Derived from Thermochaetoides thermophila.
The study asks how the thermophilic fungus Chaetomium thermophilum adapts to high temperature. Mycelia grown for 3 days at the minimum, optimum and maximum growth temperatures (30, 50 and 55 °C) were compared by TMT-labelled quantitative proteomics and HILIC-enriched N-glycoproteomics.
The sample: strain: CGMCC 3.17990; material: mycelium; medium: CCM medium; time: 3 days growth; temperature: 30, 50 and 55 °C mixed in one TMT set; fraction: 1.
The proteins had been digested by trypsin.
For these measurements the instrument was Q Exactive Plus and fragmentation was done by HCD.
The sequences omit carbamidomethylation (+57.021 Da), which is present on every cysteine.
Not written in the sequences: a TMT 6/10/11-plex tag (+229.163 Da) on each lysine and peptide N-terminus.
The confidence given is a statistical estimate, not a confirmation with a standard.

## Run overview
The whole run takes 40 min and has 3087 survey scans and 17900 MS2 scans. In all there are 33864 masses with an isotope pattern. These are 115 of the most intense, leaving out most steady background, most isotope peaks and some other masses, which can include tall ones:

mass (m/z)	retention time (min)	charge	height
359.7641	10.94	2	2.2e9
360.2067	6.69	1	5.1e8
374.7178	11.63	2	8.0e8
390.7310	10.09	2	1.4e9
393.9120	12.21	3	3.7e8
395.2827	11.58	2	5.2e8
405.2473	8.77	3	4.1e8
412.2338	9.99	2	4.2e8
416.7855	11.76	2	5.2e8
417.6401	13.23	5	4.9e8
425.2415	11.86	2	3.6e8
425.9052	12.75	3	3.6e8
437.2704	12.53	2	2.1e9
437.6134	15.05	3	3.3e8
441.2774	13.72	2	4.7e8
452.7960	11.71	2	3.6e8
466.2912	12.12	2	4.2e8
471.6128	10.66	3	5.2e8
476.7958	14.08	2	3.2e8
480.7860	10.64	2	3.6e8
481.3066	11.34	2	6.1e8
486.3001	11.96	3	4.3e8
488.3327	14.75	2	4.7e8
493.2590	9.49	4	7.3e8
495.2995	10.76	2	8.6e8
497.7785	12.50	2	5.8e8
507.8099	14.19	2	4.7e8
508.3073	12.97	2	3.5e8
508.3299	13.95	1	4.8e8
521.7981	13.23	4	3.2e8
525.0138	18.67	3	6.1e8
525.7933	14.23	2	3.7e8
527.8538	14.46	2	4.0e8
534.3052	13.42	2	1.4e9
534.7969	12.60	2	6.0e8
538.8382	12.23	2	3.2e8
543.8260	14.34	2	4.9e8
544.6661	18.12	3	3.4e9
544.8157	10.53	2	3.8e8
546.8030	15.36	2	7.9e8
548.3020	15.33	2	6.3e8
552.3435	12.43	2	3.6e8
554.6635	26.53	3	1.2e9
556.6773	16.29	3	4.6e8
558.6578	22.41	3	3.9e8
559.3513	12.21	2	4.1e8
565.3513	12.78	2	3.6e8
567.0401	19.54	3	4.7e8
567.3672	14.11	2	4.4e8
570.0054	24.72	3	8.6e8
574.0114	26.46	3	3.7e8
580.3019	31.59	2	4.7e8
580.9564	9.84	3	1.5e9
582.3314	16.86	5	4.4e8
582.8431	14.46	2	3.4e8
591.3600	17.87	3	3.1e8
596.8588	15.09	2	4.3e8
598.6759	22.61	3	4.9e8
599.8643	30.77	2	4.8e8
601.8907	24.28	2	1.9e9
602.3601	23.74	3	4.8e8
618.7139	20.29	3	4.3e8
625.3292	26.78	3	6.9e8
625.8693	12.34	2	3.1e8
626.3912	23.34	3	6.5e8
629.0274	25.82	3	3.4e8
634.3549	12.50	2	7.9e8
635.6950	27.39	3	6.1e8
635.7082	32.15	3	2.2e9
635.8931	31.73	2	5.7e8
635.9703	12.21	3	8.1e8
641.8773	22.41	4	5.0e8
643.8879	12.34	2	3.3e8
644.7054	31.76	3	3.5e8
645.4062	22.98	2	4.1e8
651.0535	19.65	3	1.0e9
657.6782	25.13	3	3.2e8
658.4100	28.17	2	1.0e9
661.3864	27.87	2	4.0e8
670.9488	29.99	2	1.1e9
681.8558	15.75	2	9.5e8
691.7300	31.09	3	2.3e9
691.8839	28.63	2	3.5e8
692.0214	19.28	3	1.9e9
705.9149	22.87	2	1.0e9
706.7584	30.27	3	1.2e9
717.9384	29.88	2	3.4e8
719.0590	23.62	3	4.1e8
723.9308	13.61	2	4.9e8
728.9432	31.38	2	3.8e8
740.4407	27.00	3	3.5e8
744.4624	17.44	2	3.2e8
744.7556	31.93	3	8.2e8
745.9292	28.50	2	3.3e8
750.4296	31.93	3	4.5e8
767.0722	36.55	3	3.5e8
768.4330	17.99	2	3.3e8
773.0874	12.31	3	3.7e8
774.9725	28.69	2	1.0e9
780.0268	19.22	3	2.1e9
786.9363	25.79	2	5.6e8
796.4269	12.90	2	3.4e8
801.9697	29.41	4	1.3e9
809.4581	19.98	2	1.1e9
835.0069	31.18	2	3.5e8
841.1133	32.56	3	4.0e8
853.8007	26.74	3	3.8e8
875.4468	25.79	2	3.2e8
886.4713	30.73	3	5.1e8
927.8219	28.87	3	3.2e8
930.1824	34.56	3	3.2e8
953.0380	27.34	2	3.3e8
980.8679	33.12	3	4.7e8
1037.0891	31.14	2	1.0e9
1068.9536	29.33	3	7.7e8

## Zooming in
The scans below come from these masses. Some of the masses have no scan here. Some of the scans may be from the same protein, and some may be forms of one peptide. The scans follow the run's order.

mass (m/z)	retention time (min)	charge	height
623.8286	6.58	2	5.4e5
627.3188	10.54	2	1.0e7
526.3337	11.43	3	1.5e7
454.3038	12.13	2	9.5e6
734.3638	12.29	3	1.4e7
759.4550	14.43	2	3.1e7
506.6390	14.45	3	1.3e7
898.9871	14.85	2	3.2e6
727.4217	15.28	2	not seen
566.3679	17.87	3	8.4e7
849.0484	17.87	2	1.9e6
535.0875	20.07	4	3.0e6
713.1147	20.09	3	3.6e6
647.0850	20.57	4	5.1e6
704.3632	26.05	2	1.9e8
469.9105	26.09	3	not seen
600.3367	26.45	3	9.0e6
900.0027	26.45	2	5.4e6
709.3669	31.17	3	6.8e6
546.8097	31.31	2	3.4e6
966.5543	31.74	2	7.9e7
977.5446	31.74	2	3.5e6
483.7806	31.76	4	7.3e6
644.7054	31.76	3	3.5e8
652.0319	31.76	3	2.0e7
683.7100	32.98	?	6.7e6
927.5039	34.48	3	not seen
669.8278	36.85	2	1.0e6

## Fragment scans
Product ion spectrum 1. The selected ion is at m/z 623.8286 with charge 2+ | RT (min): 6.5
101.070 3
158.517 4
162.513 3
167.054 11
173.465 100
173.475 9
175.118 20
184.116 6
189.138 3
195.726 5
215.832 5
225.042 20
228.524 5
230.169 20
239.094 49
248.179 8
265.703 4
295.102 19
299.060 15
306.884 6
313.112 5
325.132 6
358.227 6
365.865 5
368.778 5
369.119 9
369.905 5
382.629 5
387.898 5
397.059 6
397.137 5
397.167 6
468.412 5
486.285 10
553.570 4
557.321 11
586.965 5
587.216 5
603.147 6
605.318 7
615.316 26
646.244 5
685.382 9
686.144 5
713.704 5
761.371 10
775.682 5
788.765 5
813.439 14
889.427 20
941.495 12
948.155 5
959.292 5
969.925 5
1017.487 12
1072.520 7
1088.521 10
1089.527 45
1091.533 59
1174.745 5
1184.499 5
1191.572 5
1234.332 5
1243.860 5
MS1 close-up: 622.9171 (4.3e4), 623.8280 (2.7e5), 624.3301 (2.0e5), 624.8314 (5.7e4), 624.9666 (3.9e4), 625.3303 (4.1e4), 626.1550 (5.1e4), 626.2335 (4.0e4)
Peptide call: QQAQQQMR, 0.99
Source protein: Uncharacterized protein (CTHT_0054300, G0SBP4, Chaetomium thermophilum)
Ion assignments: 101.070 immonium Q, 175.118 y(1), 230.169 tag ion, 358.227 b(1), 486.285 b(2), 557.321 b(3), 615.316 precursor-NH3^2+, 685.382 b(4), 761.371 y(6), 813.439 b(5), 889.427 y(7), 941.495 b(6)

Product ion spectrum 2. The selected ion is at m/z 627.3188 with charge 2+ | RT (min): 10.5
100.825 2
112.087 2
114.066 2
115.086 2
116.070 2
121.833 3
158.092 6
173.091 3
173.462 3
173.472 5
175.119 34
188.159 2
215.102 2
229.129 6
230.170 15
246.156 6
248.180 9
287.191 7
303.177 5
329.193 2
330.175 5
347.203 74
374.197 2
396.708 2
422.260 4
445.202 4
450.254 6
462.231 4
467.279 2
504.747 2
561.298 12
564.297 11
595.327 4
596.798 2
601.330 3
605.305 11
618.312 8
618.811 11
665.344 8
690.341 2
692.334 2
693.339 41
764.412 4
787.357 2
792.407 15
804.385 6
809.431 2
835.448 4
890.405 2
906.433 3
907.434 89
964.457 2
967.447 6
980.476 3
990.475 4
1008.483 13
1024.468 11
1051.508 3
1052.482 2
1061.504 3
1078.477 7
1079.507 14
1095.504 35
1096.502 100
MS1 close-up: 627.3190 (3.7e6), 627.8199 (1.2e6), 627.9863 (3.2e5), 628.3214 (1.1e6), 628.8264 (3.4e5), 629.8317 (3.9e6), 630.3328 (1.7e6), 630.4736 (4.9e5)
Peptide call: GYNEVDTAR, 0.99
Source protein: NADP-dependent oxidoreductase domain-containing protein (CTHT_0042070, G0SAF3, Chaetomium thermophilum)
Ion assignments: 112.087 immonium R-NH3, 158.092 y(1)-NH3, 173.091 internal-TA, 175.119 y(1), 215.102 internal-VD, 229.129 y(2)-NH3, 230.170 tag ion, 246.156 y(2), 287.191 b(1), 329.193 y(3)-H2O, 330.175 y(3)-NH3, 347.203 y(3), 422.260 a(2), 445.202 y(4)-NH3, 450.254 b(2), 462.231 y(4), 561.298 y(5), 564.297 b(3), 618.312 precursor-H2O^2+, 618.811 precursor-NH3^2+, 665.344 a(4), 690.341 y(6), 693.339 b(4), 764.412 a(5), 787.357 y(7)-NH3, 792.407 b(5), 804.385 y(7), 890.405 b(6)-NH3, 907.434 b(6), 967.447 y(8), 990.475 b(7)-H2O, 1008.483 b(7), 1061.504 b(8)-H2O

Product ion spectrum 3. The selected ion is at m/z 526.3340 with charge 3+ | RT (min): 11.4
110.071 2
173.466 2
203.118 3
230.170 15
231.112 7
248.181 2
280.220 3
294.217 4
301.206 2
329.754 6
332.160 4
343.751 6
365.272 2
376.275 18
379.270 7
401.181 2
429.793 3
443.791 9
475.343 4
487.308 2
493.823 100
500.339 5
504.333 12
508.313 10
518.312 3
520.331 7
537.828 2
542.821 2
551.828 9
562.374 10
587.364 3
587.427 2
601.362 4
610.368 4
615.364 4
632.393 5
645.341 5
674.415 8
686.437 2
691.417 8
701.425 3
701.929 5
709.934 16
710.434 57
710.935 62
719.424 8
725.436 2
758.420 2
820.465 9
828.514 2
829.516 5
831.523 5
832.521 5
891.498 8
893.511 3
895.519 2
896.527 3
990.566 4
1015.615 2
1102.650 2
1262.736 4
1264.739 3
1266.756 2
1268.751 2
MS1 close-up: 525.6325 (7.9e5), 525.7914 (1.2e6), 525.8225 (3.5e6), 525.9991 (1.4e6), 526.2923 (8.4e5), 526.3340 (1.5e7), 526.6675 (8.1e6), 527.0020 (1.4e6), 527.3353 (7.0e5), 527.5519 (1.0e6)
Peptide call: KVAEESVK, 0.99
Source protein: Cytochrome b-c1 complex subunit 2, mitochondrial (CTHT_0007240, G0RYM7, Chaetomium thermophilum)
Ion assignments: 230.170 tag ion, 294.217 b(1)^2+, 343.751 b(2)^2+, 376.275 y(1), 379.270 b(3)^2+, 443.791 b(4)^2+, 475.343 y(2), 508.313 b(5)^2+, 520.331 precursor-H2O^3+, 542.821 b(6)-H2O^2+, 551.828 b(6)^2+, 562.374 y(3), 587.427 b(1), 601.362 b(7)^2+, 691.417 y(4), 820.465 y(5), 891.498 y(6), 990.566 y(7), 1015.615 b(5), 1102.650 b(6)

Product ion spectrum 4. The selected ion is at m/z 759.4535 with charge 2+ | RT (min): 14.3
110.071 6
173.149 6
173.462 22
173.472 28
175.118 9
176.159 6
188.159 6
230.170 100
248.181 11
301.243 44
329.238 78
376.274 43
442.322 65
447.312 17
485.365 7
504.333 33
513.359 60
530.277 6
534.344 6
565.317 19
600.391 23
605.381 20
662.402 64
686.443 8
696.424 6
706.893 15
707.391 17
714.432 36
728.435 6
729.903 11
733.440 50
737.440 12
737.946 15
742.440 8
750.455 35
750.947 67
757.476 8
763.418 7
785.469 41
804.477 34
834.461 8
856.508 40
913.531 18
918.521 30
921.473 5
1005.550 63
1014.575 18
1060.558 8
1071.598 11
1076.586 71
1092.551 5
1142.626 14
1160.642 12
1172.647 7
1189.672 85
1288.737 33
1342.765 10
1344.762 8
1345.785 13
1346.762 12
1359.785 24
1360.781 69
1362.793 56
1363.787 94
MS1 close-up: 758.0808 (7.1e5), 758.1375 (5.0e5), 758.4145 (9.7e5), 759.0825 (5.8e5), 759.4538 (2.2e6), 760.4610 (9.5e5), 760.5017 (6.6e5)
Peptide call: VLASNAAGTGAK, 0.99
Source protein: Uncharacterized protein (CTHT_0008950, G0S070, Chaetomium thermophilum)
Ion assignments: 230.170 tag ion, 301.243 a(1), 329.238 b(1), 376.274 y(1), 442.322 b(2), 447.312 y(2), 485.365 a(3), 504.333 y(3), 513.359 b(3), 600.391 b(4), 605.381 y(4), 662.402 y(5), 686.443 a(5), 696.424 b(5)-H2O, 714.432 b(5), 733.440 y(6), 750.455 precursor-H2O^2+, 750.947 precursor-NH3^2+, 757.476 a(6), 785.469 b(6), 804.477 y(7), 856.508 b(7), 913.531 b(8), 918.521 y(8), 1005.550 y(9), 1014.575 b(9), 1071.598 b(10), 1076.586 y(10), 1142.626 b(11), 1172.647 y(11)-NH3, 1189.672 y(11)

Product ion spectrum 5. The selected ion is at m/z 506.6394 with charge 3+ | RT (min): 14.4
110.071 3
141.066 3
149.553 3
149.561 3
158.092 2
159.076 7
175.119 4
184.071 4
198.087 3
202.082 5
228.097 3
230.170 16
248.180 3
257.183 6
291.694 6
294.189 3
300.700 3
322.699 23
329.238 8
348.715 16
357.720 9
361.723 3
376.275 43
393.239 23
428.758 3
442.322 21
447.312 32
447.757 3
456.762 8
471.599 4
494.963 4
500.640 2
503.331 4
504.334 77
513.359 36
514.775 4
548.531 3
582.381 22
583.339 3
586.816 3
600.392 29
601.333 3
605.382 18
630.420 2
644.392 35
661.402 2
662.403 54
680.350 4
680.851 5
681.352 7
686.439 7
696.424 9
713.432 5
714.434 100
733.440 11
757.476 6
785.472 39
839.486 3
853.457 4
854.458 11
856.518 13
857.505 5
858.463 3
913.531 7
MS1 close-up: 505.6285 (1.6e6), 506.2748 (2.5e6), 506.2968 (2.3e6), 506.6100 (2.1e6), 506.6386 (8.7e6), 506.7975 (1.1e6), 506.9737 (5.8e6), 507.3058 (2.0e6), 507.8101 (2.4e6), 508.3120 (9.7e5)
The same neutral mass as scan 4, at another charge and at about the same time. Recurring here: that scan's b(6), b(8), y(1), y(2), y(3), y(4), y(5) and y(6).
Peptide call: VLASNAAGTGAK, 0.99
Source protein: Uncharacterized protein (CTHT_0008950, G0S070, Chaetomium thermophilum)
Ion assignments: 141.066 internal-AS-H2O, 159.076 internal-AS, 184.071 internal-SN-H2O, 202.082 internal-SN, 230.170 tag ion, 294.189 y(4)-H2O^2+, 322.699 y(5)-H2O^2+, 329.238 b(1), 376.275 y(1), 442.322 b(2), 447.312 y(2), 500.640 precursor-H2O^3+, 504.334 y(3), 513.359 b(3), 582.381 b(4)-H2O, 600.392 b(4), 605.382 y(4), 644.392 y(5)-H2O, 662.403 y(5), 686.439 a(5), 696.424 b(5)-H2O, 714.434 b(5), 733.440 y(6), 757.476 a(6), 785.472 b(6), 839.486 b(7)-NH3, 913.531 b(8)

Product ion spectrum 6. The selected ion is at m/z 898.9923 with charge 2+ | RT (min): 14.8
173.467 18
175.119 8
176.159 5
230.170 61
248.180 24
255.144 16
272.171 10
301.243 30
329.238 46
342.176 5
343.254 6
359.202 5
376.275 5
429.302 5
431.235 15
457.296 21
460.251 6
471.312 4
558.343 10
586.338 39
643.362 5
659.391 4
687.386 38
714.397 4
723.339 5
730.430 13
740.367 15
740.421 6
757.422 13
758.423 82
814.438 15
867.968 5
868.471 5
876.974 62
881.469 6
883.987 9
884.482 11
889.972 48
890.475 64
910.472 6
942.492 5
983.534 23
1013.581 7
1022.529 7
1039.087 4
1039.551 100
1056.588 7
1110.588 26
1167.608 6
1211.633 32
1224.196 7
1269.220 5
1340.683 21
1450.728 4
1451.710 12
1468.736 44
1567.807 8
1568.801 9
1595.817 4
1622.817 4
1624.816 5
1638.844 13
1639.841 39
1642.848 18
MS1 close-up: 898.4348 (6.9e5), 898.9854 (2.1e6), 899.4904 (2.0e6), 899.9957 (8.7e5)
Peptide call: VQETAPQGPSLTSPR, 0.90
Source protein: High-temperature-induced dauer-formation protein (CTHT_0028520, G0S7R2, Chaetomium thermophilum)
Ion assignments: 175.119 y(1), 230.170 tag ion, 255.144 y(2)-NH3, 272.171 y(2), 301.243 a(1), 329.238 b(1), 342.176 y(3)-NH3, 359.202 y(3), 429.302 a(2), 457.296 b(2), 460.251 y(4), 558.343 a(3), 586.338 b(3), 659.391 a(4), 687.386 b(4), 730.430 a(5), 757.422 y(7), 758.423 b(5), 814.438 y(8), 890.475 precursor-NH3^2+, 942.492 y(9), 983.534 b(7), 1039.551 y(10), 1110.588 y(11), 1211.633 y(12), 1340.683 y(13), 1450.728 y(14)-H2O, 1451.710 y(14)-NH3, 1468.736 y(14)

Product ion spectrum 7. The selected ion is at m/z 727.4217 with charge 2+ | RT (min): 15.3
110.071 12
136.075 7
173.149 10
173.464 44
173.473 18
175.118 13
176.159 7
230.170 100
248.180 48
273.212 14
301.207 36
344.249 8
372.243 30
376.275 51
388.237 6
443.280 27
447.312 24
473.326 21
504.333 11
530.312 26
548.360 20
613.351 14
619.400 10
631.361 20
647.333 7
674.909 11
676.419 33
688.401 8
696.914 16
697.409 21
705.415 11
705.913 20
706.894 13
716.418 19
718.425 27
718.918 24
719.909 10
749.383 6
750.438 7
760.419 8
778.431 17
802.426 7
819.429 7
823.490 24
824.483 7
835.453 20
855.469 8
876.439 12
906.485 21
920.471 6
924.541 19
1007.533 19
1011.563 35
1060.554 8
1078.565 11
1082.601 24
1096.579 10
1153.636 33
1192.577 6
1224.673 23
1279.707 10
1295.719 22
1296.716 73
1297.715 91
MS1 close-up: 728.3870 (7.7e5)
Peptide call: AAASTFGATAK, 0.99
Source protein: Cytochrome b-c1 complex subunit 2, mitochondrial (CTHT_0007240, G0RYM7, Chaetomium thermophilum)
Ion assignments: 230.170 tag ion, 273.212 a(1), 301.207 b(1), 344.249 a(2), 372.243 b(2), 376.275 y(1), 443.280 b(3), 447.312 y(2), 530.312 b(4), 548.360 y(3), 613.351 b(5)-H2O, 619.400 y(4), 631.361 b(5), 676.419 y(5), 718.425 precursor-H2O^2+, 750.438 a(6), 760.419 b(6)-H2O, 778.431 b(6), 823.490 y(6), 835.453 b(7), 906.485 b(8), 924.541 y(7), 1007.533 b(9), 1011.563 y(8), 1060.554 b(10)-H2O, 1078.565 b(10), 1082.601 y(9), 1153.636 y(10)

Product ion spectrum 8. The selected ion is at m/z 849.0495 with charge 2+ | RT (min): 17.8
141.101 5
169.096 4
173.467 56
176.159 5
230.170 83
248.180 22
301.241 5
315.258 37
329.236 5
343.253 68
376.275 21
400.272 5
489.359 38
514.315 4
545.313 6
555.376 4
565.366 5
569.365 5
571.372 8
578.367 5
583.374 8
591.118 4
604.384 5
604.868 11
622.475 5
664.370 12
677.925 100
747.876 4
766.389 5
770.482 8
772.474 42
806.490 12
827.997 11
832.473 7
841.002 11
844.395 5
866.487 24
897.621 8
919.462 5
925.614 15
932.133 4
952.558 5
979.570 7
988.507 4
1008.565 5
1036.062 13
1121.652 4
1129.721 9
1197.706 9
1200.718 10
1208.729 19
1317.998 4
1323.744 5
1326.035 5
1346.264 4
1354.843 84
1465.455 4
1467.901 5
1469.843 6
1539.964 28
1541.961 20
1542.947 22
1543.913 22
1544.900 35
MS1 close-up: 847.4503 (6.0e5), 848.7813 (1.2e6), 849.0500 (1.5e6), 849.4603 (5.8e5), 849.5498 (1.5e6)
Peptide call: IPQKPADLK, 0.98
Source protein: asparagine synthase (glutamine-hydrolyzing) (CTHT_0063130, G0SEB2, Chaetomium thermophilum)
Ion assignments: 141.101 internal-PA-CO, 169.096 internal-PA, 230.170 tag ion, 315.258 a(1), 343.253 b(1), 376.275 y(1), 489.359 y(2), 565.366 y(6)^2+, 583.374 internal-PQK, 604.384 y(3), 604.868 b(7)^2+, 677.925 y(8)^2+, 772.474 y(5), 866.487 internal-PQKPAD, 897.621 a(4), 925.614 b(4), 1129.721 y(6), 1208.729 b(7), 1354.843 y(8)

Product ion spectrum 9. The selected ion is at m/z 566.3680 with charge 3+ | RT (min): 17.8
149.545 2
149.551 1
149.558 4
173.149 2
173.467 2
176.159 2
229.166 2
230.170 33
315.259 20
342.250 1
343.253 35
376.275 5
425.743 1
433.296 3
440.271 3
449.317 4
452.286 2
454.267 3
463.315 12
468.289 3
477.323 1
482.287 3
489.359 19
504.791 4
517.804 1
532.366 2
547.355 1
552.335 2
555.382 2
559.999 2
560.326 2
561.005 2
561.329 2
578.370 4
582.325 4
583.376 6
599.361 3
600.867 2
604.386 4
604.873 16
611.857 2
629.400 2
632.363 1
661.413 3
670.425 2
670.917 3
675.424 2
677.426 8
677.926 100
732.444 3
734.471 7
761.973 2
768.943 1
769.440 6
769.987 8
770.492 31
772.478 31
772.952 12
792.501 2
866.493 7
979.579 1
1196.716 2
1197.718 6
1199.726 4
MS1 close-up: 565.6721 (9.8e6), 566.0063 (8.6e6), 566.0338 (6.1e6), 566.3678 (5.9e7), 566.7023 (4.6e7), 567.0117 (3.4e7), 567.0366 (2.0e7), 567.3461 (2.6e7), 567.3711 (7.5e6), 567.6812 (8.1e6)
Same neutral mass as scan 8, in a different charge state and at about the same time. Recurring here: that scan's b(1), b(7)^2+, y(1), y(2), y(3), y(5) and y(8)^2+.
Peptide call: IPQKPADLK, 0.99
Source protein: asparagine synthase (glutamine-hydrolyzing) (CTHT_0063130, G0SEB2, Chaetomium thermophilum)
Ion assignments: 230.170 tag ion, 315.259 a(1), 343.253 b(1), 376.275 y(1), 452.286 y(8)^3+, 463.315 b(4)^2+, 489.359 y(2), 547.355 b(6)^2+, 583.376 internal-PQK, 604.386 y(3), 604.873 b(7)^2+, 629.400 y(7)^2+, 661.413 b(8)^2+, 675.424 y(4), 677.926 y(8)^2+, 772.478 y(5), 866.493 internal-PQKPAD

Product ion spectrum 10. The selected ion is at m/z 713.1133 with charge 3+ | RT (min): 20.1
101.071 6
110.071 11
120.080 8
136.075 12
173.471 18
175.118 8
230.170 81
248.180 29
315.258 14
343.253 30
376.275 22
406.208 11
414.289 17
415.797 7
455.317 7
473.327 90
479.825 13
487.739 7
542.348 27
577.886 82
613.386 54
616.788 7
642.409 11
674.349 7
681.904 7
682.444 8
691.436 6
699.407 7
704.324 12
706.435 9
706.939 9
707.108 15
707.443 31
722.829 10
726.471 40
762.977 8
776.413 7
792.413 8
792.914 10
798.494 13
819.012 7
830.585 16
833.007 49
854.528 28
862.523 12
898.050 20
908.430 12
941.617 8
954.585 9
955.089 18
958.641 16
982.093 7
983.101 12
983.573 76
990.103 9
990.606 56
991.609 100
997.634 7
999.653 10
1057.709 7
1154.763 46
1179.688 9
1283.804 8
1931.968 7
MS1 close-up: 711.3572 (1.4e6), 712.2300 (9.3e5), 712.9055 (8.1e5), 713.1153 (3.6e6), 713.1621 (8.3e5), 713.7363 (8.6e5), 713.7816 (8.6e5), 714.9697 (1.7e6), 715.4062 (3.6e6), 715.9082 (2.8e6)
Peptide call: LAQALQEPVQKPK, 0.99
Source protein: Uncharacterized protein (CTHT_0008770, G0S052, Chaetomium thermophilum)
Ion assignments: 101.071 immonium Q, 230.170 tag ion, 315.258 a(1), 343.253 b(1), 376.275 y(1), 414.289 b(2), 415.797 y(3)^2+, 455.317 y(2)-H2O, 473.327 y(2), 479.825 y(4)^2+, 542.348 b(3), 577.886 y(6)^2+, 613.386 b(4), 642.409 y(7)^2+, 682.444 internal-PVQK, 706.435 y(8)^2+, 706.939 y(8)^2+ M+1, 707.108 precursor-H2O^3+, 707.443 precursor-NH3^3+, 726.471 b(5), 762.977 y(9)^2+, 798.494 y(10)^2+, 830.585 y(3), 833.007 b(11)^2+, 854.528 b(6), 862.523 y(11)^2+, 898.050 y(12)^2+, 941.617 y(4)-NH3, 958.641 y(4), 983.573 b(7), 1057.709 y(5), 1154.763 y(6), 1179.688 b(9), 1283.804 y(7)

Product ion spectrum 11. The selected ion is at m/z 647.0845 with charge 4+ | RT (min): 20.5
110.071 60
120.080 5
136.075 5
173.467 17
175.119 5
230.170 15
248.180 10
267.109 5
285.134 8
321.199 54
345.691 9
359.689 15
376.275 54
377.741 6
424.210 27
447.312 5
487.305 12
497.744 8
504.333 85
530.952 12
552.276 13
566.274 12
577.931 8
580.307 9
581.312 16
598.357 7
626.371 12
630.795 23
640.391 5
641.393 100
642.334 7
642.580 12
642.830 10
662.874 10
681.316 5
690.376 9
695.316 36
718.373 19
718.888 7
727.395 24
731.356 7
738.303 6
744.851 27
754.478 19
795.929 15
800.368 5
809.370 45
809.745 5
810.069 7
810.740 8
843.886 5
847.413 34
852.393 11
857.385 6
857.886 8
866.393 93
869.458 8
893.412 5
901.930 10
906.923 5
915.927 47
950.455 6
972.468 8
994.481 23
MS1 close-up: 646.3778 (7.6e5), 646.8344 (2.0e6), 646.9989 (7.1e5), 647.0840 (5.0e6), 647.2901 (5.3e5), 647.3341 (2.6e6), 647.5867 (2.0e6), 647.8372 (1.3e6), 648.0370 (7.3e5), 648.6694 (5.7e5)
Peptide call: YTSHEFHEEVENVIHQK isolated at M+1, 0.99
Source protein: Cytochrome b-c1 complex subunit 2, mitochondrial (CTHT_0007240, G0RYM7, Chaetomium thermophilum)
Ion assignments: 110.071 immonium H, 120.080 immonium F, 136.075 immonium Y, 230.170 tag ion, 267.109 internal-HE, 285.134 internal-FH, 321.199 y(3)^2+, 359.689 b(4)^2+, 376.275 y(1), 377.741 y(4)^2+, 424.210 b(5)^2+, 487.305 y(2)-NH3, 497.744 b(6)^2+, 504.333 y(2), 530.952 y(11)^3+, 566.274 b(7)^2+, 577.931 b(12)^3+, 581.312 b(3), 598.357 y(8)^2+, 630.795 b(8)^2+, 641.393 y(3), 642.334 precursor-H2O^4+, 642.580 precursor-NH3^4+, 642.830 precursor-NH3^4+ M+1, 662.874 y(9)^2+, 690.376 a(4), 695.316 b(9)^2+, 718.373 b(4), 718.888 y(10)-NH3^2+, 727.395 y(10)^2+, 744.851 b(10)^2+, 754.478 y(4), 795.929 y(11)^2+, 800.368 b(11)-H2O^2+, 809.370 b(11)^2+, 847.413 b(5), 857.385 b(12)-H2O^2+, 857.886 b(12)-NH3^2+, 866.393 b(12)^2+, 869.458 y(12)^2+, 906.923 b(13)-H2O^2+, 915.927 b(13)^2+, 972.468 b(14)^2+, 994.481 b(6)

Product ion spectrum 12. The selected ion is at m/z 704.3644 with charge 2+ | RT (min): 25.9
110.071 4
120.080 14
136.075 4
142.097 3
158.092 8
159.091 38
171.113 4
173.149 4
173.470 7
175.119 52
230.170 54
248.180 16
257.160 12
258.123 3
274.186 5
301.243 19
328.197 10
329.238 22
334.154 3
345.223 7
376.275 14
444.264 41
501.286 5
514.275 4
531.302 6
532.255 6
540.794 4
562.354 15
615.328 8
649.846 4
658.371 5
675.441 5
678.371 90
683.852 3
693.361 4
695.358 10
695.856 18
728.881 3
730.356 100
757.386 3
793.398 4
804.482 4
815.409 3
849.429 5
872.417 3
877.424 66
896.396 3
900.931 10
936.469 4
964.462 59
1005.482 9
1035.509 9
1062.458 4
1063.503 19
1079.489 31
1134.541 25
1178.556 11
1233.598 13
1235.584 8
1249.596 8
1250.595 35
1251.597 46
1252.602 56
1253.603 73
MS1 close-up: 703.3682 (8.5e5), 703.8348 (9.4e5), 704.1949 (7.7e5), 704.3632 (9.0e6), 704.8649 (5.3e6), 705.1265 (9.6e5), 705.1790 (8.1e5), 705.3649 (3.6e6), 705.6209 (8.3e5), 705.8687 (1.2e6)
Peptide call: VDGNDFWAVR, 0.99
Source protein: 2-oxoisovalerate dehydrogenase subunit alpha (CTHT_0043530, G0S8V2, Chaetomium thermophilum)
Ion assignments: 120.080 immonium F, 158.092 y(1)-NH3, 159.091 immonium W, 171.113 internal-AV, 175.119 y(1), 230.170 tag ion, 257.160 y(2)-NH3, 258.123 internal-WA, 274.186 y(2), 301.243 a(1), 328.197 y(3)-NH3, 329.238 b(1), 334.154 internal-FW, 345.223 y(3), 444.264 b(2), 501.286 b(3), 514.275 y(4)-NH3, 531.302 y(4), 615.328 b(4), 678.371 y(5), 695.358 precursor-H2O^2+, 695.856 precursor-NH3^2+, 730.356 b(5), 793.398 y(6), 849.429 a(6), 877.424 b(6), 964.462 y(8), 1035.509 a(7), 1062.458 y(9)-NH3, 1063.503 b(7), 1079.489 y(9), 1134.541 b(8), 1233.598 b(9)

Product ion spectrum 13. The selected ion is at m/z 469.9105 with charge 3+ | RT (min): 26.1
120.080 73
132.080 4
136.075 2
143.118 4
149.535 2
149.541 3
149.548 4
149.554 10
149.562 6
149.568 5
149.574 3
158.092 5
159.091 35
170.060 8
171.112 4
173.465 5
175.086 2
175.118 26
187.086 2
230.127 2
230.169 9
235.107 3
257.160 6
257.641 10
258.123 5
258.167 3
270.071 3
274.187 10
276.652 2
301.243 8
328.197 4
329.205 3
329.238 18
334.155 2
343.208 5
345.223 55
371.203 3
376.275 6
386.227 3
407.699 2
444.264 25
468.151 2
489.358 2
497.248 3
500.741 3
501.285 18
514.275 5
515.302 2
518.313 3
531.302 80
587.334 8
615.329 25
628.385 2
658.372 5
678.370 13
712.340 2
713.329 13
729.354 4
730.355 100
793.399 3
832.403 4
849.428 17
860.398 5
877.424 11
Same neutral mass as scan 12, at another charge and at about the same time. The peaks in common include scan 12's b(5), b(6), y(1), y(2), y(3), y(4), y(5) and y(6).
Peptide call: VDGNDFWAVR, 0.99
Source protein: 2-oxoisovalerate dehydrogenase subunit alpha (CTHT_0043530, G0S8V2, Chaetomium thermophilum)
Ion assignments: 120.080 immonium F, 143.118 internal-AV-CO, 158.092 y(1)-NH3, 159.091 immonium W, 171.112 internal-AV, 175.118 y(1), 230.127 internal-WA-CO, 230.169 tag ion, 257.160 y(2)-NH3, 257.641 y(4)-NH3^2+, 258.123 internal-WA, 274.187 y(2), 301.243 a(1), 328.197 y(3)-NH3, 329.238 b(1), 334.155 internal-FW, 345.223 y(3), 444.264 b(2), 501.285 b(3), 514.275 y(4)-NH3, 531.302 y(4), 587.334 a(4), 615.329 b(4), 678.370 y(5), 712.340 b(5)-H2O, 713.329 b(5)-NH3, 730.355 b(5), 793.399 y(6), 849.428 a(6), 860.398 b(6)-NH3, 877.424 b(6)

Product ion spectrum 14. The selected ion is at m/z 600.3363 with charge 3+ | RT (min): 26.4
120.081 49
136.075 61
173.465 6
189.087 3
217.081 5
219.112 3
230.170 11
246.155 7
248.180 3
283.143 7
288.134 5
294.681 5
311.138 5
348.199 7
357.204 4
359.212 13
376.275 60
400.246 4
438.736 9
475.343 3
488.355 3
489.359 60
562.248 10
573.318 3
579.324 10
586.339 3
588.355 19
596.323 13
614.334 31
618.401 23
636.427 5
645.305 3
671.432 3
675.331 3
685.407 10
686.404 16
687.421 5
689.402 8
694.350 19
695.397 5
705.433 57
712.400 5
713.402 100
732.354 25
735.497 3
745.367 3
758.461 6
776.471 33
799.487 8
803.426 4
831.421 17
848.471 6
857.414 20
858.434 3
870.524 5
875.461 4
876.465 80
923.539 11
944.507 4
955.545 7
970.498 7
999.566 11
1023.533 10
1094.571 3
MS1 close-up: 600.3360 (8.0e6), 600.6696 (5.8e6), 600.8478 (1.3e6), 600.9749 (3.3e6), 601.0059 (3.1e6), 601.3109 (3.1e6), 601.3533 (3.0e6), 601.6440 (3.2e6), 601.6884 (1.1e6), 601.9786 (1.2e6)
Peptide call: EPGTVYFASELK, 0.99
Source protein: asparagine synthase (glutamine-hydrolyzing) (CTHT_0063130, G0SEB2, Chaetomium thermophilum)
Ion assignments: 120.081 immonium F, 136.075 immonium Y, 189.087 internal-SE-CO, 217.081 internal-SE, 219.112 internal-FA, 230.170 tag ion, 283.143 internal-YF-CO, 311.138 internal-YF, 359.212 b(1), 376.275 y(1), 489.359 y(2), 586.339 a(4), 596.323 b(4)-H2O, 614.334 b(4), 618.401 y(3), 685.407 a(5), 687.421 y(4)-H2O, 695.397 b(5)-H2O, 705.433 y(4), 713.402 b(5), 758.461 y(5)-H2O, 776.471 y(5), 848.471 a(6), 876.465 b(6), 923.539 y(6), 1023.533 b(7), 1094.571 b(8)

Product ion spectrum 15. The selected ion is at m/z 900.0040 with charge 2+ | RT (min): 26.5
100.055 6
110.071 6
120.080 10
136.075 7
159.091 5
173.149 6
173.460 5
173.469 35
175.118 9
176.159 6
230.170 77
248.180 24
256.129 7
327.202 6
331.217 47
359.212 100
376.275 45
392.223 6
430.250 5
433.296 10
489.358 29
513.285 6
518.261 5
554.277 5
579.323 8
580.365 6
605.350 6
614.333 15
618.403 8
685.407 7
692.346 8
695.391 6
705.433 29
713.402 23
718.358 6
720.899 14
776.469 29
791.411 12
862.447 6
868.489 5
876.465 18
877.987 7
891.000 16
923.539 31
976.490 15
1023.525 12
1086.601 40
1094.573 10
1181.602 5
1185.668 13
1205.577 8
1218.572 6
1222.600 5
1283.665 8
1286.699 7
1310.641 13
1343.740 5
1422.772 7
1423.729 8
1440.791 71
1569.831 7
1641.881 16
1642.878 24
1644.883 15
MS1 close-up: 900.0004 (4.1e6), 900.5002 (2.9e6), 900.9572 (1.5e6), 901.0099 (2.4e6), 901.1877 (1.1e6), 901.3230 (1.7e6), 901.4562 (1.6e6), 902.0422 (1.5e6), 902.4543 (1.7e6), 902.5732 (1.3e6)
Same neutral mass as scan 14, in a different charge state and at about the same time. The peaks in common include scan 14's b(7), b(8), y(1), y(2), y(3), y(4), y(5) and y(6).
Peptide call: EPGTVYFASELK, 0.99
Source protein: asparagine synthase (glutamine-hydrolyzing) (CTHT_0063130, G0SEB2, Chaetomium thermophilum)
Ion assignments: 120.080 immonium F, 136.075 immonium Y, 230.170 tag ion, 256.129 internal-PGT, 331.217 a(1), 359.212 b(1), 376.275 y(1), 489.358 y(2), 513.285 b(3), 518.261 internal-PGTVY, 614.333 b(4), 618.403 y(3), 685.407 a(5), 695.391 b(5)-H2O, 705.433 y(4), 713.402 b(5), 720.899 y(11)^2+, 776.469 y(5), 876.465 b(6), 891.000 precursor-H2O^2+, 923.539 y(6), 1023.525 b(7), 1086.601 y(7), 1094.573 b(8), 1181.602 b(9), 1185.668 y(8), 1310.641 b(10), 1343.740 y(10), 1422.772 y(11)-H2O, 1423.729 b(11), 1440.791 y(11)

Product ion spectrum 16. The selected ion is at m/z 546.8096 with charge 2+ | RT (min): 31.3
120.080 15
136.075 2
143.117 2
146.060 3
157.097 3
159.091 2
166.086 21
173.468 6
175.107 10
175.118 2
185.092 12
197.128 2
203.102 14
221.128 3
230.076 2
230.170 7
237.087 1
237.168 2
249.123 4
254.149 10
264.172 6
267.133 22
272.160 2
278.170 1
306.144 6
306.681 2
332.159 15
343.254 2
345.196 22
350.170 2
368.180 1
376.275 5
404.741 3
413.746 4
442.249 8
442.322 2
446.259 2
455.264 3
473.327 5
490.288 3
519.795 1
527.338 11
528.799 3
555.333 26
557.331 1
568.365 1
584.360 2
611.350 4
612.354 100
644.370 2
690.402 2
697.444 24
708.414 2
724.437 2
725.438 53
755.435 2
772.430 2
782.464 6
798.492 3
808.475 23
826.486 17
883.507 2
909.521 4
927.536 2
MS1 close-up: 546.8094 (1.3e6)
Peptide call: DPIGITTF, 0.99
Source protein: asparagine synthase (glutamine-hydrolyzing) (CTHT_0063130, G0SEB2, Chaetomium thermophilum)
Ion assignments: 120.080 immonium F, 166.086 y(1), 175.107 internal-TT-CO, 185.092 internal-TT-H2O, 203.102 internal-TT, 230.170 tag ion, 249.123 y(2)-H2O, 254.149 internal-GIT-H2O, 267.133 y(2), 272.160 internal-GIT, 345.196 b(1), 350.170 y(3)-H2O, 368.180 y(3), 442.249 b(2), 527.338 a(3), 555.333 b(3), 584.360 a(4), 612.354 b(4), 697.444 a(5), 725.438 b(5), 798.492 a(6), 808.475 b(6)-H2O, 826.486 b(6), 909.521 b(7)-H2O, 927.536 b(7)

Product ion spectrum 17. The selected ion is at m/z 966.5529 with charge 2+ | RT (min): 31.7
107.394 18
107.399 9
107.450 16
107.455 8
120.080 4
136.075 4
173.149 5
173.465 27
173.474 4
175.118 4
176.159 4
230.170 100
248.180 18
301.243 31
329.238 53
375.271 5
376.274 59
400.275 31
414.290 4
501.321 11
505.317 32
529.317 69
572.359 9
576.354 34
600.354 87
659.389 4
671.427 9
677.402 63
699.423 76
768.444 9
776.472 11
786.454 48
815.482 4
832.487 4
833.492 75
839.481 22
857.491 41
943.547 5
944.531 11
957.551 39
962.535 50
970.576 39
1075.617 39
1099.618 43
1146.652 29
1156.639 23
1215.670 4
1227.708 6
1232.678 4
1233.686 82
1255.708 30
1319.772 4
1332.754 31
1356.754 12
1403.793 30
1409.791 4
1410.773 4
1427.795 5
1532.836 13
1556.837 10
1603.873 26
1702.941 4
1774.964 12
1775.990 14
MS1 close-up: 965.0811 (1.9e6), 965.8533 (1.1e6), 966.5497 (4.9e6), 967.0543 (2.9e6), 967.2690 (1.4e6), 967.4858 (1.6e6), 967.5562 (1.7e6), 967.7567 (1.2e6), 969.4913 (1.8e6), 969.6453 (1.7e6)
Peptide call: VAEAVSALEGVTAEK, 0.99
Source protein: Cytochrome b-c1 complex subunit 2, mitochondrial (CTHT_0007240, G0RYM7, Chaetomium thermophilum)
Ion assignments: 230.170 tag ion, 301.243 a(1), 329.238 b(1), 376.274 y(1), 400.275 b(2), 501.321 a(3), 505.317 y(2), 529.317 b(3), 572.359 a(4), 576.354 y(3), 600.354 b(4), 659.389 y(4)-H2O, 671.427 a(5), 677.402 y(4), 699.423 b(5), 768.444 b(6)-H2O, 776.472 y(5), 786.454 b(6), 815.482 y(6)-H2O, 833.492 y(6), 839.481 b(7)-H2O, 857.491 b(7), 944.531 y(7)-H2O, 957.551 precursor-H2O^2+, 962.535 y(7), 970.576 b(8), 1075.617 y(8), 1099.618 b(9), 1146.652 y(9), 1156.639 b(10), 1215.670 y(10)-H2O, 1227.708 a(11), 1233.686 y(10), 1255.708 b(11), 1332.754 y(11), 1356.754 b(12), 1403.793 y(12), 1409.791 b(13)-H2O, 1427.795 b(13), 1532.836 y(13), 1556.837 b(14), 1603.873 y(14)

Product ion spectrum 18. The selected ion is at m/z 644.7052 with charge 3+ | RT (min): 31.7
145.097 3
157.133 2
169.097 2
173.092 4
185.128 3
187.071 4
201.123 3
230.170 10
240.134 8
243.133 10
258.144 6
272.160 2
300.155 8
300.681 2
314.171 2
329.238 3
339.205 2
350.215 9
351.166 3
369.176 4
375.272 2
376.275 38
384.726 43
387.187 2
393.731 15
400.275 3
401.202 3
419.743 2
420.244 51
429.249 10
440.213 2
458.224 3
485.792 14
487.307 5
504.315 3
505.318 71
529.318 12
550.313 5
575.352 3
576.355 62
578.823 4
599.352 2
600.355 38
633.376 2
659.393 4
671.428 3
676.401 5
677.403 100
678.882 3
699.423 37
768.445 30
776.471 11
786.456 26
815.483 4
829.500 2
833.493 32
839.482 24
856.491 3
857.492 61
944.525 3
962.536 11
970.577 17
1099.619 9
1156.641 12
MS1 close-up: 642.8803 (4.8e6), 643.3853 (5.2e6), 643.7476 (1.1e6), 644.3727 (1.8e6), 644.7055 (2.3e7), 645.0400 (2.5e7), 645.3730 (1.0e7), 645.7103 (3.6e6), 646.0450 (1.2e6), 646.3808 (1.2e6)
Same neutral mass as scan 17, at another charge and at about the same time. Shared peaks include that scan's b(10), y(1), y(2), y(3), y(4), y(5), y(6) and y(7).
Peptide call: VAEAVSALEGVTAEK, 0.99
Source protein: Cytochrome b-c1 complex subunit 2, mitochondrial (CTHT_0007240, G0RYM7, Chaetomium thermophilum)
Ion assignments: 145.097 internal-TA-CO, 157.133 internal-AL-CO, 173.092 internal-TA, 185.128 internal-AL, 187.071 internal-EG, 201.123 internal-VT, 230.170 tag ion, 240.134 internal-AVS-H2O, 243.133 internal-LE, 258.144 internal-AVS, 272.160 internal-SAL, 300.155 internal-EAV, 314.171 internal-ALE, 329.238 b(1), 339.205 y(4)^2+, 376.275 y(1), 387.187 internal-EAVS, 400.275 b(2), 401.202 internal-SALE, 487.307 y(2)-H2O, 505.318 y(2), 529.318 b(3), 576.355 y(3), 600.355 b(4), 659.393 y(4)-H2O, 671.428 a(5), 677.403 y(4), 699.423 b(5), 768.445 b(6)-H2O, 776.471 y(5), 786.456 b(6), 815.483 y(6)-H2O, 829.500 a(7), 833.493 y(6), 839.482 b(7)-H2O, 857.492 b(7), 944.525 y(7)-H2O, 962.536 y(7), 970.577 b(8), 1099.619 b(9), 1156.641 b(10)

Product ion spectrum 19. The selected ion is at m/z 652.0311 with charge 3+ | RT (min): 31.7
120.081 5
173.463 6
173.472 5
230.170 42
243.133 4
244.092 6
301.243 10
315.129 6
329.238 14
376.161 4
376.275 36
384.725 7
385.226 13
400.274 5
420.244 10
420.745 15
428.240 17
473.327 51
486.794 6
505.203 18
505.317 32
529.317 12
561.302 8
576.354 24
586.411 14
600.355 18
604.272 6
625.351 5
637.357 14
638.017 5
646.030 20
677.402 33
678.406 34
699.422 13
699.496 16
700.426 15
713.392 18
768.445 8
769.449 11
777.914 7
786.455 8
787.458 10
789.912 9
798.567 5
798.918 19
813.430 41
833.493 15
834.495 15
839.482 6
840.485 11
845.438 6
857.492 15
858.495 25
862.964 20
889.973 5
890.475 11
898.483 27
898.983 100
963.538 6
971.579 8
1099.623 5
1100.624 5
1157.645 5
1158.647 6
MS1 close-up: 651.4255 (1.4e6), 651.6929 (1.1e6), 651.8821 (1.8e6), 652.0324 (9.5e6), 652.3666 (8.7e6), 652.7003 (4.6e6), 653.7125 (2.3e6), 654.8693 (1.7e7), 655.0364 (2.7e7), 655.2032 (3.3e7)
Compared with scan 18, the neutral mass is about 21.98 Da heavier. The peaks in common include scan 18's b(5), b(6), b(7), y(1), y(2), y(3), y(4) and y(6).
Peptide call: VAEAVSALEGVTAEK and a sodium ion in place of a proton (+21.982 Da), position not fixed by the fragments, 0.90
Source protein: Cytochrome b-c1 complex subunit 2, mitochondrial (CTHT_0007240, G0RYM7, Chaetomium thermophilum)
Ion assignments: 230.170 tag ion, 301.243 a(1), 329.238 b(1), 376.275 y(1), 400.274 b(2), 505.317 y(2), 529.317 b(3), 576.354 y(3), 600.355 b(4), 646.030 precursor-H2O^3+, 677.402 y(4), 699.422 b(5), 713.392 y(12)^2+, 768.445 b(6)-H2O, 777.914 y(13)^2+, 786.455 b(6), 813.430 y(14)^2+, 833.493 y(6), 834.495 y(6) M+1, 839.482 b(7)-H2O, 857.492 b(7)

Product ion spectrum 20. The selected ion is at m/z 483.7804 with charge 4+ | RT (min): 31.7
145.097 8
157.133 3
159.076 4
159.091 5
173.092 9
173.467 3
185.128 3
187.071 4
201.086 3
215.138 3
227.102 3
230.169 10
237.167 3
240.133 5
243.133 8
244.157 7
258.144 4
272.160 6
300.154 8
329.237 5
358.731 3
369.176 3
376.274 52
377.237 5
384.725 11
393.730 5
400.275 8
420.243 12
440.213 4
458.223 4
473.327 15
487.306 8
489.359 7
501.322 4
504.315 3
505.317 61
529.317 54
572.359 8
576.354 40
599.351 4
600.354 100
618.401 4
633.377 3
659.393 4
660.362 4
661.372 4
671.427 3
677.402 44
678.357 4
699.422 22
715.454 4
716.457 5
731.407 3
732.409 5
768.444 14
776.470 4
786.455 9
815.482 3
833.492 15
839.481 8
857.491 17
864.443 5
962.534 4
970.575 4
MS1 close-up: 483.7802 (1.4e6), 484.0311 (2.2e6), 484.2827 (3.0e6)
The same neutral mass as scan 17, at another charge and at about the same time. Recurring here: that scan's b(8), y(1), y(2), y(3), y(4), y(5), y(6) and y(7).
Peptide call: VAEAVSALEGVTAEK, 0.99
Source protein: Cytochrome b-c1 complex subunit 2, mitochondrial (CTHT_0007240, G0RYM7, Chaetomium thermophilum)
Ion assignments: 145.097 internal-TA-CO, 157.133 internal-AL-CO, 159.076 internal-SA, 173.092 internal-TA, 185.128 internal-AL, 187.071 internal-EG, 201.086 internal-AE, 215.138 internal-LE-CO, 230.169 tag ion, 240.133 internal-AVS-H2O, 243.133 internal-LE, 244.157 y(2)-H2O^2+, 258.144 internal-AVS, 272.160 internal-SAL, 300.154 internal-EAV, 329.237 b(1), 376.274 y(1), 400.275 b(2), 487.306 y(2)-H2O, 501.322 a(3), 505.317 y(2), 529.317 b(3), 572.359 a(4), 576.354 y(3), 600.354 b(4), 659.393 y(4)-H2O, 671.427 a(5), 677.402 y(4), 699.422 b(5), 768.444 b(6)-H2O, 776.470 y(5), 786.455 b(6), 815.482 y(6)-H2O, 833.492 y(6), 839.481 b(7)-H2O, 857.491 b(7), 962.534 y(7), 970.575 b(8)

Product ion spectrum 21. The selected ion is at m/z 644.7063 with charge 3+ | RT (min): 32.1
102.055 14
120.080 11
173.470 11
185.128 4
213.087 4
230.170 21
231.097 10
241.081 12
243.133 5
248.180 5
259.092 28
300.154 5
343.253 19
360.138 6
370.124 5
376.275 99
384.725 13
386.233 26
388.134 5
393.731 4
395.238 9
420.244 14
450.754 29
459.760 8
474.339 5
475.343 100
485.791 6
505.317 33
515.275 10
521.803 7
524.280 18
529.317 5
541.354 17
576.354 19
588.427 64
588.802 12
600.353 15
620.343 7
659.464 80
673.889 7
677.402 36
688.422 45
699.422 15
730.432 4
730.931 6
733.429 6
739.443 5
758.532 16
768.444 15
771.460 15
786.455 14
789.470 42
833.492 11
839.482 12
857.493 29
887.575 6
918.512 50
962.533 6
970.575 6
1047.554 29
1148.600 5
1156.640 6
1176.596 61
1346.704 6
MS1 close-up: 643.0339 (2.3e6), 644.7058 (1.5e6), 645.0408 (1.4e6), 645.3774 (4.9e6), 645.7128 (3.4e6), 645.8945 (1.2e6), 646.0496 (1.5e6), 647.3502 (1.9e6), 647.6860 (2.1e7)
Same precursor as scan 18 and at about the same time. Recurring here: that scan's b(8), b(10), y(1), y(2), y(3), y(4), y(6) and y(7).
Peptide call: VAEAVSALEGVTAEK, 0.99
Source protein: Cytochrome b-c1 complex subunit 2, mitochondrial (CTHT_0007240, G0RYM7, Chaetomium thermophilum)
Ion assignments: 102.055 immonium E, 230.170 tag ion, 300.154 internal-EAV, 376.275 y(1), 505.317 y(2), 529.317 b(3), 576.354 y(3), 600.353 b(4), 677.402 y(4), 699.422 b(5), 768.444 b(6)-H2O, 786.455 b(6), 833.492 y(6), 839.482 b(7)-H2O, 857.493 b(7), 962.533 y(7), 970.575 b(8), 1156.640 b(10)

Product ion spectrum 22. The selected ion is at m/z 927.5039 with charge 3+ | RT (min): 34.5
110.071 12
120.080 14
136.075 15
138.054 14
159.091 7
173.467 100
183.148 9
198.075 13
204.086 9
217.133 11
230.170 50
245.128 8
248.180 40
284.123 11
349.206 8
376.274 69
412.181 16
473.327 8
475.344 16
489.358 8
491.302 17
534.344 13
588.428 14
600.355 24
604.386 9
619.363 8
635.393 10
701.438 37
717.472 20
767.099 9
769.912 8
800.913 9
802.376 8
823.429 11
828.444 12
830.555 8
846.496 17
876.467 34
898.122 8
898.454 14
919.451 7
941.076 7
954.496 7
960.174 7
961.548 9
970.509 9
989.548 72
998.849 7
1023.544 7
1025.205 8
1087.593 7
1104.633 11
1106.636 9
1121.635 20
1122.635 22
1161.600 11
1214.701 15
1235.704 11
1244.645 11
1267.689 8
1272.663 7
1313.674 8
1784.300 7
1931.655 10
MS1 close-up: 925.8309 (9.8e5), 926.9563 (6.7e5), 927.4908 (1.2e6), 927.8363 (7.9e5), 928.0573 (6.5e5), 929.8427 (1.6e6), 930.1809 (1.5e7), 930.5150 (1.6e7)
Peptide call: FIEQELPGEQLYNCLELVK, 0.99
Source protein: Uncharacterized protein (CTHT_0054300, G0SBP4, Chaetomium thermophilum)
Ion assignments: 120.080 immonium F, 136.075 immonium Y, 230.170 tag ion, 284.123 internal-PGE, 376.274 y(1), 412.181 internal-PGEQ, 475.344 y(2), 588.428 y(3), 619.363 b(3), 717.472 y(4), 830.555 y(5), 876.467 b(5), 989.548 b(6), 1087.593 y(7)-NH3, 1104.633 y(7), 1267.689 y(8), 1272.663 b(9)

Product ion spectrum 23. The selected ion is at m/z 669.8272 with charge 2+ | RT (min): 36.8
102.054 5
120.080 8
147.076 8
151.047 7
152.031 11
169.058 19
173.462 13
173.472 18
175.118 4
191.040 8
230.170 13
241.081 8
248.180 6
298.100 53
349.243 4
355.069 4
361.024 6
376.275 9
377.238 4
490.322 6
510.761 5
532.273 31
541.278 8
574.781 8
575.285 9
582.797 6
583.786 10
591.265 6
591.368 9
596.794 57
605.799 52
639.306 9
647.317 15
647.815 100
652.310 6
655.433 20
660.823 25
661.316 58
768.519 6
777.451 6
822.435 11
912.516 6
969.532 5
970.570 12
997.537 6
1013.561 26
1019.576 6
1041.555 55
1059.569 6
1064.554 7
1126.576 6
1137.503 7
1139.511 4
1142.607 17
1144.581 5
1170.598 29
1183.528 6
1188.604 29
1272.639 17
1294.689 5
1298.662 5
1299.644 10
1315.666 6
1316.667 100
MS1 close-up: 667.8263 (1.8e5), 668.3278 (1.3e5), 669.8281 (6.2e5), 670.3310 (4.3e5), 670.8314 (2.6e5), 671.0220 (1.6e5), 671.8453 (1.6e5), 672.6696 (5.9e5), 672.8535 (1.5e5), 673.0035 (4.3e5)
Peptide call: not identified

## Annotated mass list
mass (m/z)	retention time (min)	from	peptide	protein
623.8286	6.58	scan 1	QQAQQQMR	Uncharacterized protein (G0SBP4)
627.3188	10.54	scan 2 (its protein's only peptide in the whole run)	GYNEVDTAR	NADP-dependent oxidoreductase domain-containing protein (G0SAF3) (rests on one peptide)
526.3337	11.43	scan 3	KVAEESVK	Cytochrome b-c1 complex subunit 2, mitochondrial (G0RYM7)
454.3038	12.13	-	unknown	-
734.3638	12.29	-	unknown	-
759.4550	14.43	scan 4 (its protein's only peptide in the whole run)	VLASNAAGTGAK	Uncharacterized protein (G0S070) (rests on one peptide)
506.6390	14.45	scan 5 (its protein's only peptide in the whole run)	VLASNAAGTGAK	Uncharacterized protein (G0S070) (rests on one peptide)
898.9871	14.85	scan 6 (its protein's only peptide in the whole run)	VQETAPQGPSLTSPR	High-temperature-induced dauer-formation protein (G0S7R2) (rests on one peptide)
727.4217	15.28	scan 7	AAASTFGATAK	Cytochrome b-c1 complex subunit 2, mitochondrial (G0RYM7)
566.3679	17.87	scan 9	IPQKPADLK	asparagine synthase (glutamine-hydrolyzing) (G0SEB2)
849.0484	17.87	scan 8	IPQKPADLK	asparagine synthase (glutamine-hydrolyzing) (G0SEB2)
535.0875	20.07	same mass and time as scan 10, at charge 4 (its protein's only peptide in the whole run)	LAQALQEPVQKPK	Uncharacterized protein (G0S052) (rests on one peptide)
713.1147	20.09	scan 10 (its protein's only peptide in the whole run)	LAQALQEPVQKPK	Uncharacterized protein (G0S052) (rests on one peptide)
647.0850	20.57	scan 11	YTSHEFHEEVENVIHQK isolated at M+1	Cytochrome b-c1 complex subunit 2, mitochondrial (G0RYM7)
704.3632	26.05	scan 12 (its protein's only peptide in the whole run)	VDGNDFWAVR	2-oxoisovalerate dehydrogenase subunit alpha (G0S8V2) (rests on one peptide)
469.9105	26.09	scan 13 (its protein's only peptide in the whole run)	VDGNDFWAVR	2-oxoisovalerate dehydrogenase subunit alpha (G0S8V2) (rests on one peptide)
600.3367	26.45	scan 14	EPGTVYFASELK	asparagine synthase (glutamine-hydrolyzing) (G0SEB2)
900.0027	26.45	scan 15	EPGTVYFASELK	asparagine synthase (glutamine-hydrolyzing) (G0SEB2)
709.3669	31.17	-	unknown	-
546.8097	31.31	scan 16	DPIGITTF	asparagine synthase (glutamine-hydrolyzing) (G0SEB2)
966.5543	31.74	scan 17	VAEAVSALEGVTAEK	Cytochrome b-c1 complex subunit 2, mitochondrial (G0RYM7)
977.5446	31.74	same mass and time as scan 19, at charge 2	VAEAVSALEGVTAEK plus a sodium ion in place of a proton (+21.982 Da), site not determined	Cytochrome b-c1 complex subunit 2, mitochondrial (G0RYM7)
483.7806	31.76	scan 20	VAEAVSALEGVTAEK	Cytochrome b-c1 complex subunit 2, mitochondrial (G0RYM7)
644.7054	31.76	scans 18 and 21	VAEAVSALEGVTAEK	Cytochrome b-c1 complex subunit 2, mitochondrial (G0RYM7)
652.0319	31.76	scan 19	VAEAVSALEGVTAEK and a sodium ion in place of a proton (+21.982 Da), position not fixed by the fragments	Cytochrome b-c1 complex subunit 2, mitochondrial (G0RYM7)
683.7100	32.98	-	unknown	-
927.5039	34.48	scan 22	FIEQELPGEQLYNCLELVK	Uncharacterized protein (G0SBP4)
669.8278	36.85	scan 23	unknown	-

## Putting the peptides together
- Scans 1 and 22: 2 peptides of Uncharacterized protein (CTHT_0054300, G0SBP4, Chaetomium thermophilum). These scans cover residues 285-303 and 1049-1056 of its 1201 residues.
- Scans 3, 7, 11, 17, 18, 19, 20 and 21: 4 peptides of Cytochrome b-c1 complex subunit 2, mitochondrial (CTHT_0007240, G0RYM7, Chaetomium thermophilum). These scans cover residues 145-161, 312-322, 347-354 and 407-421 of its 553 residues.
- Scans 8, 9, 14, 15 and 16: 3 peptides of asparagine synthase (glutamine-hydrolyzing) (CTHT_0063130, G0SEB2, Chaetomium thermophilum). These scans cover residues 129-136, 144-155 and 194-202 of its 565 residues.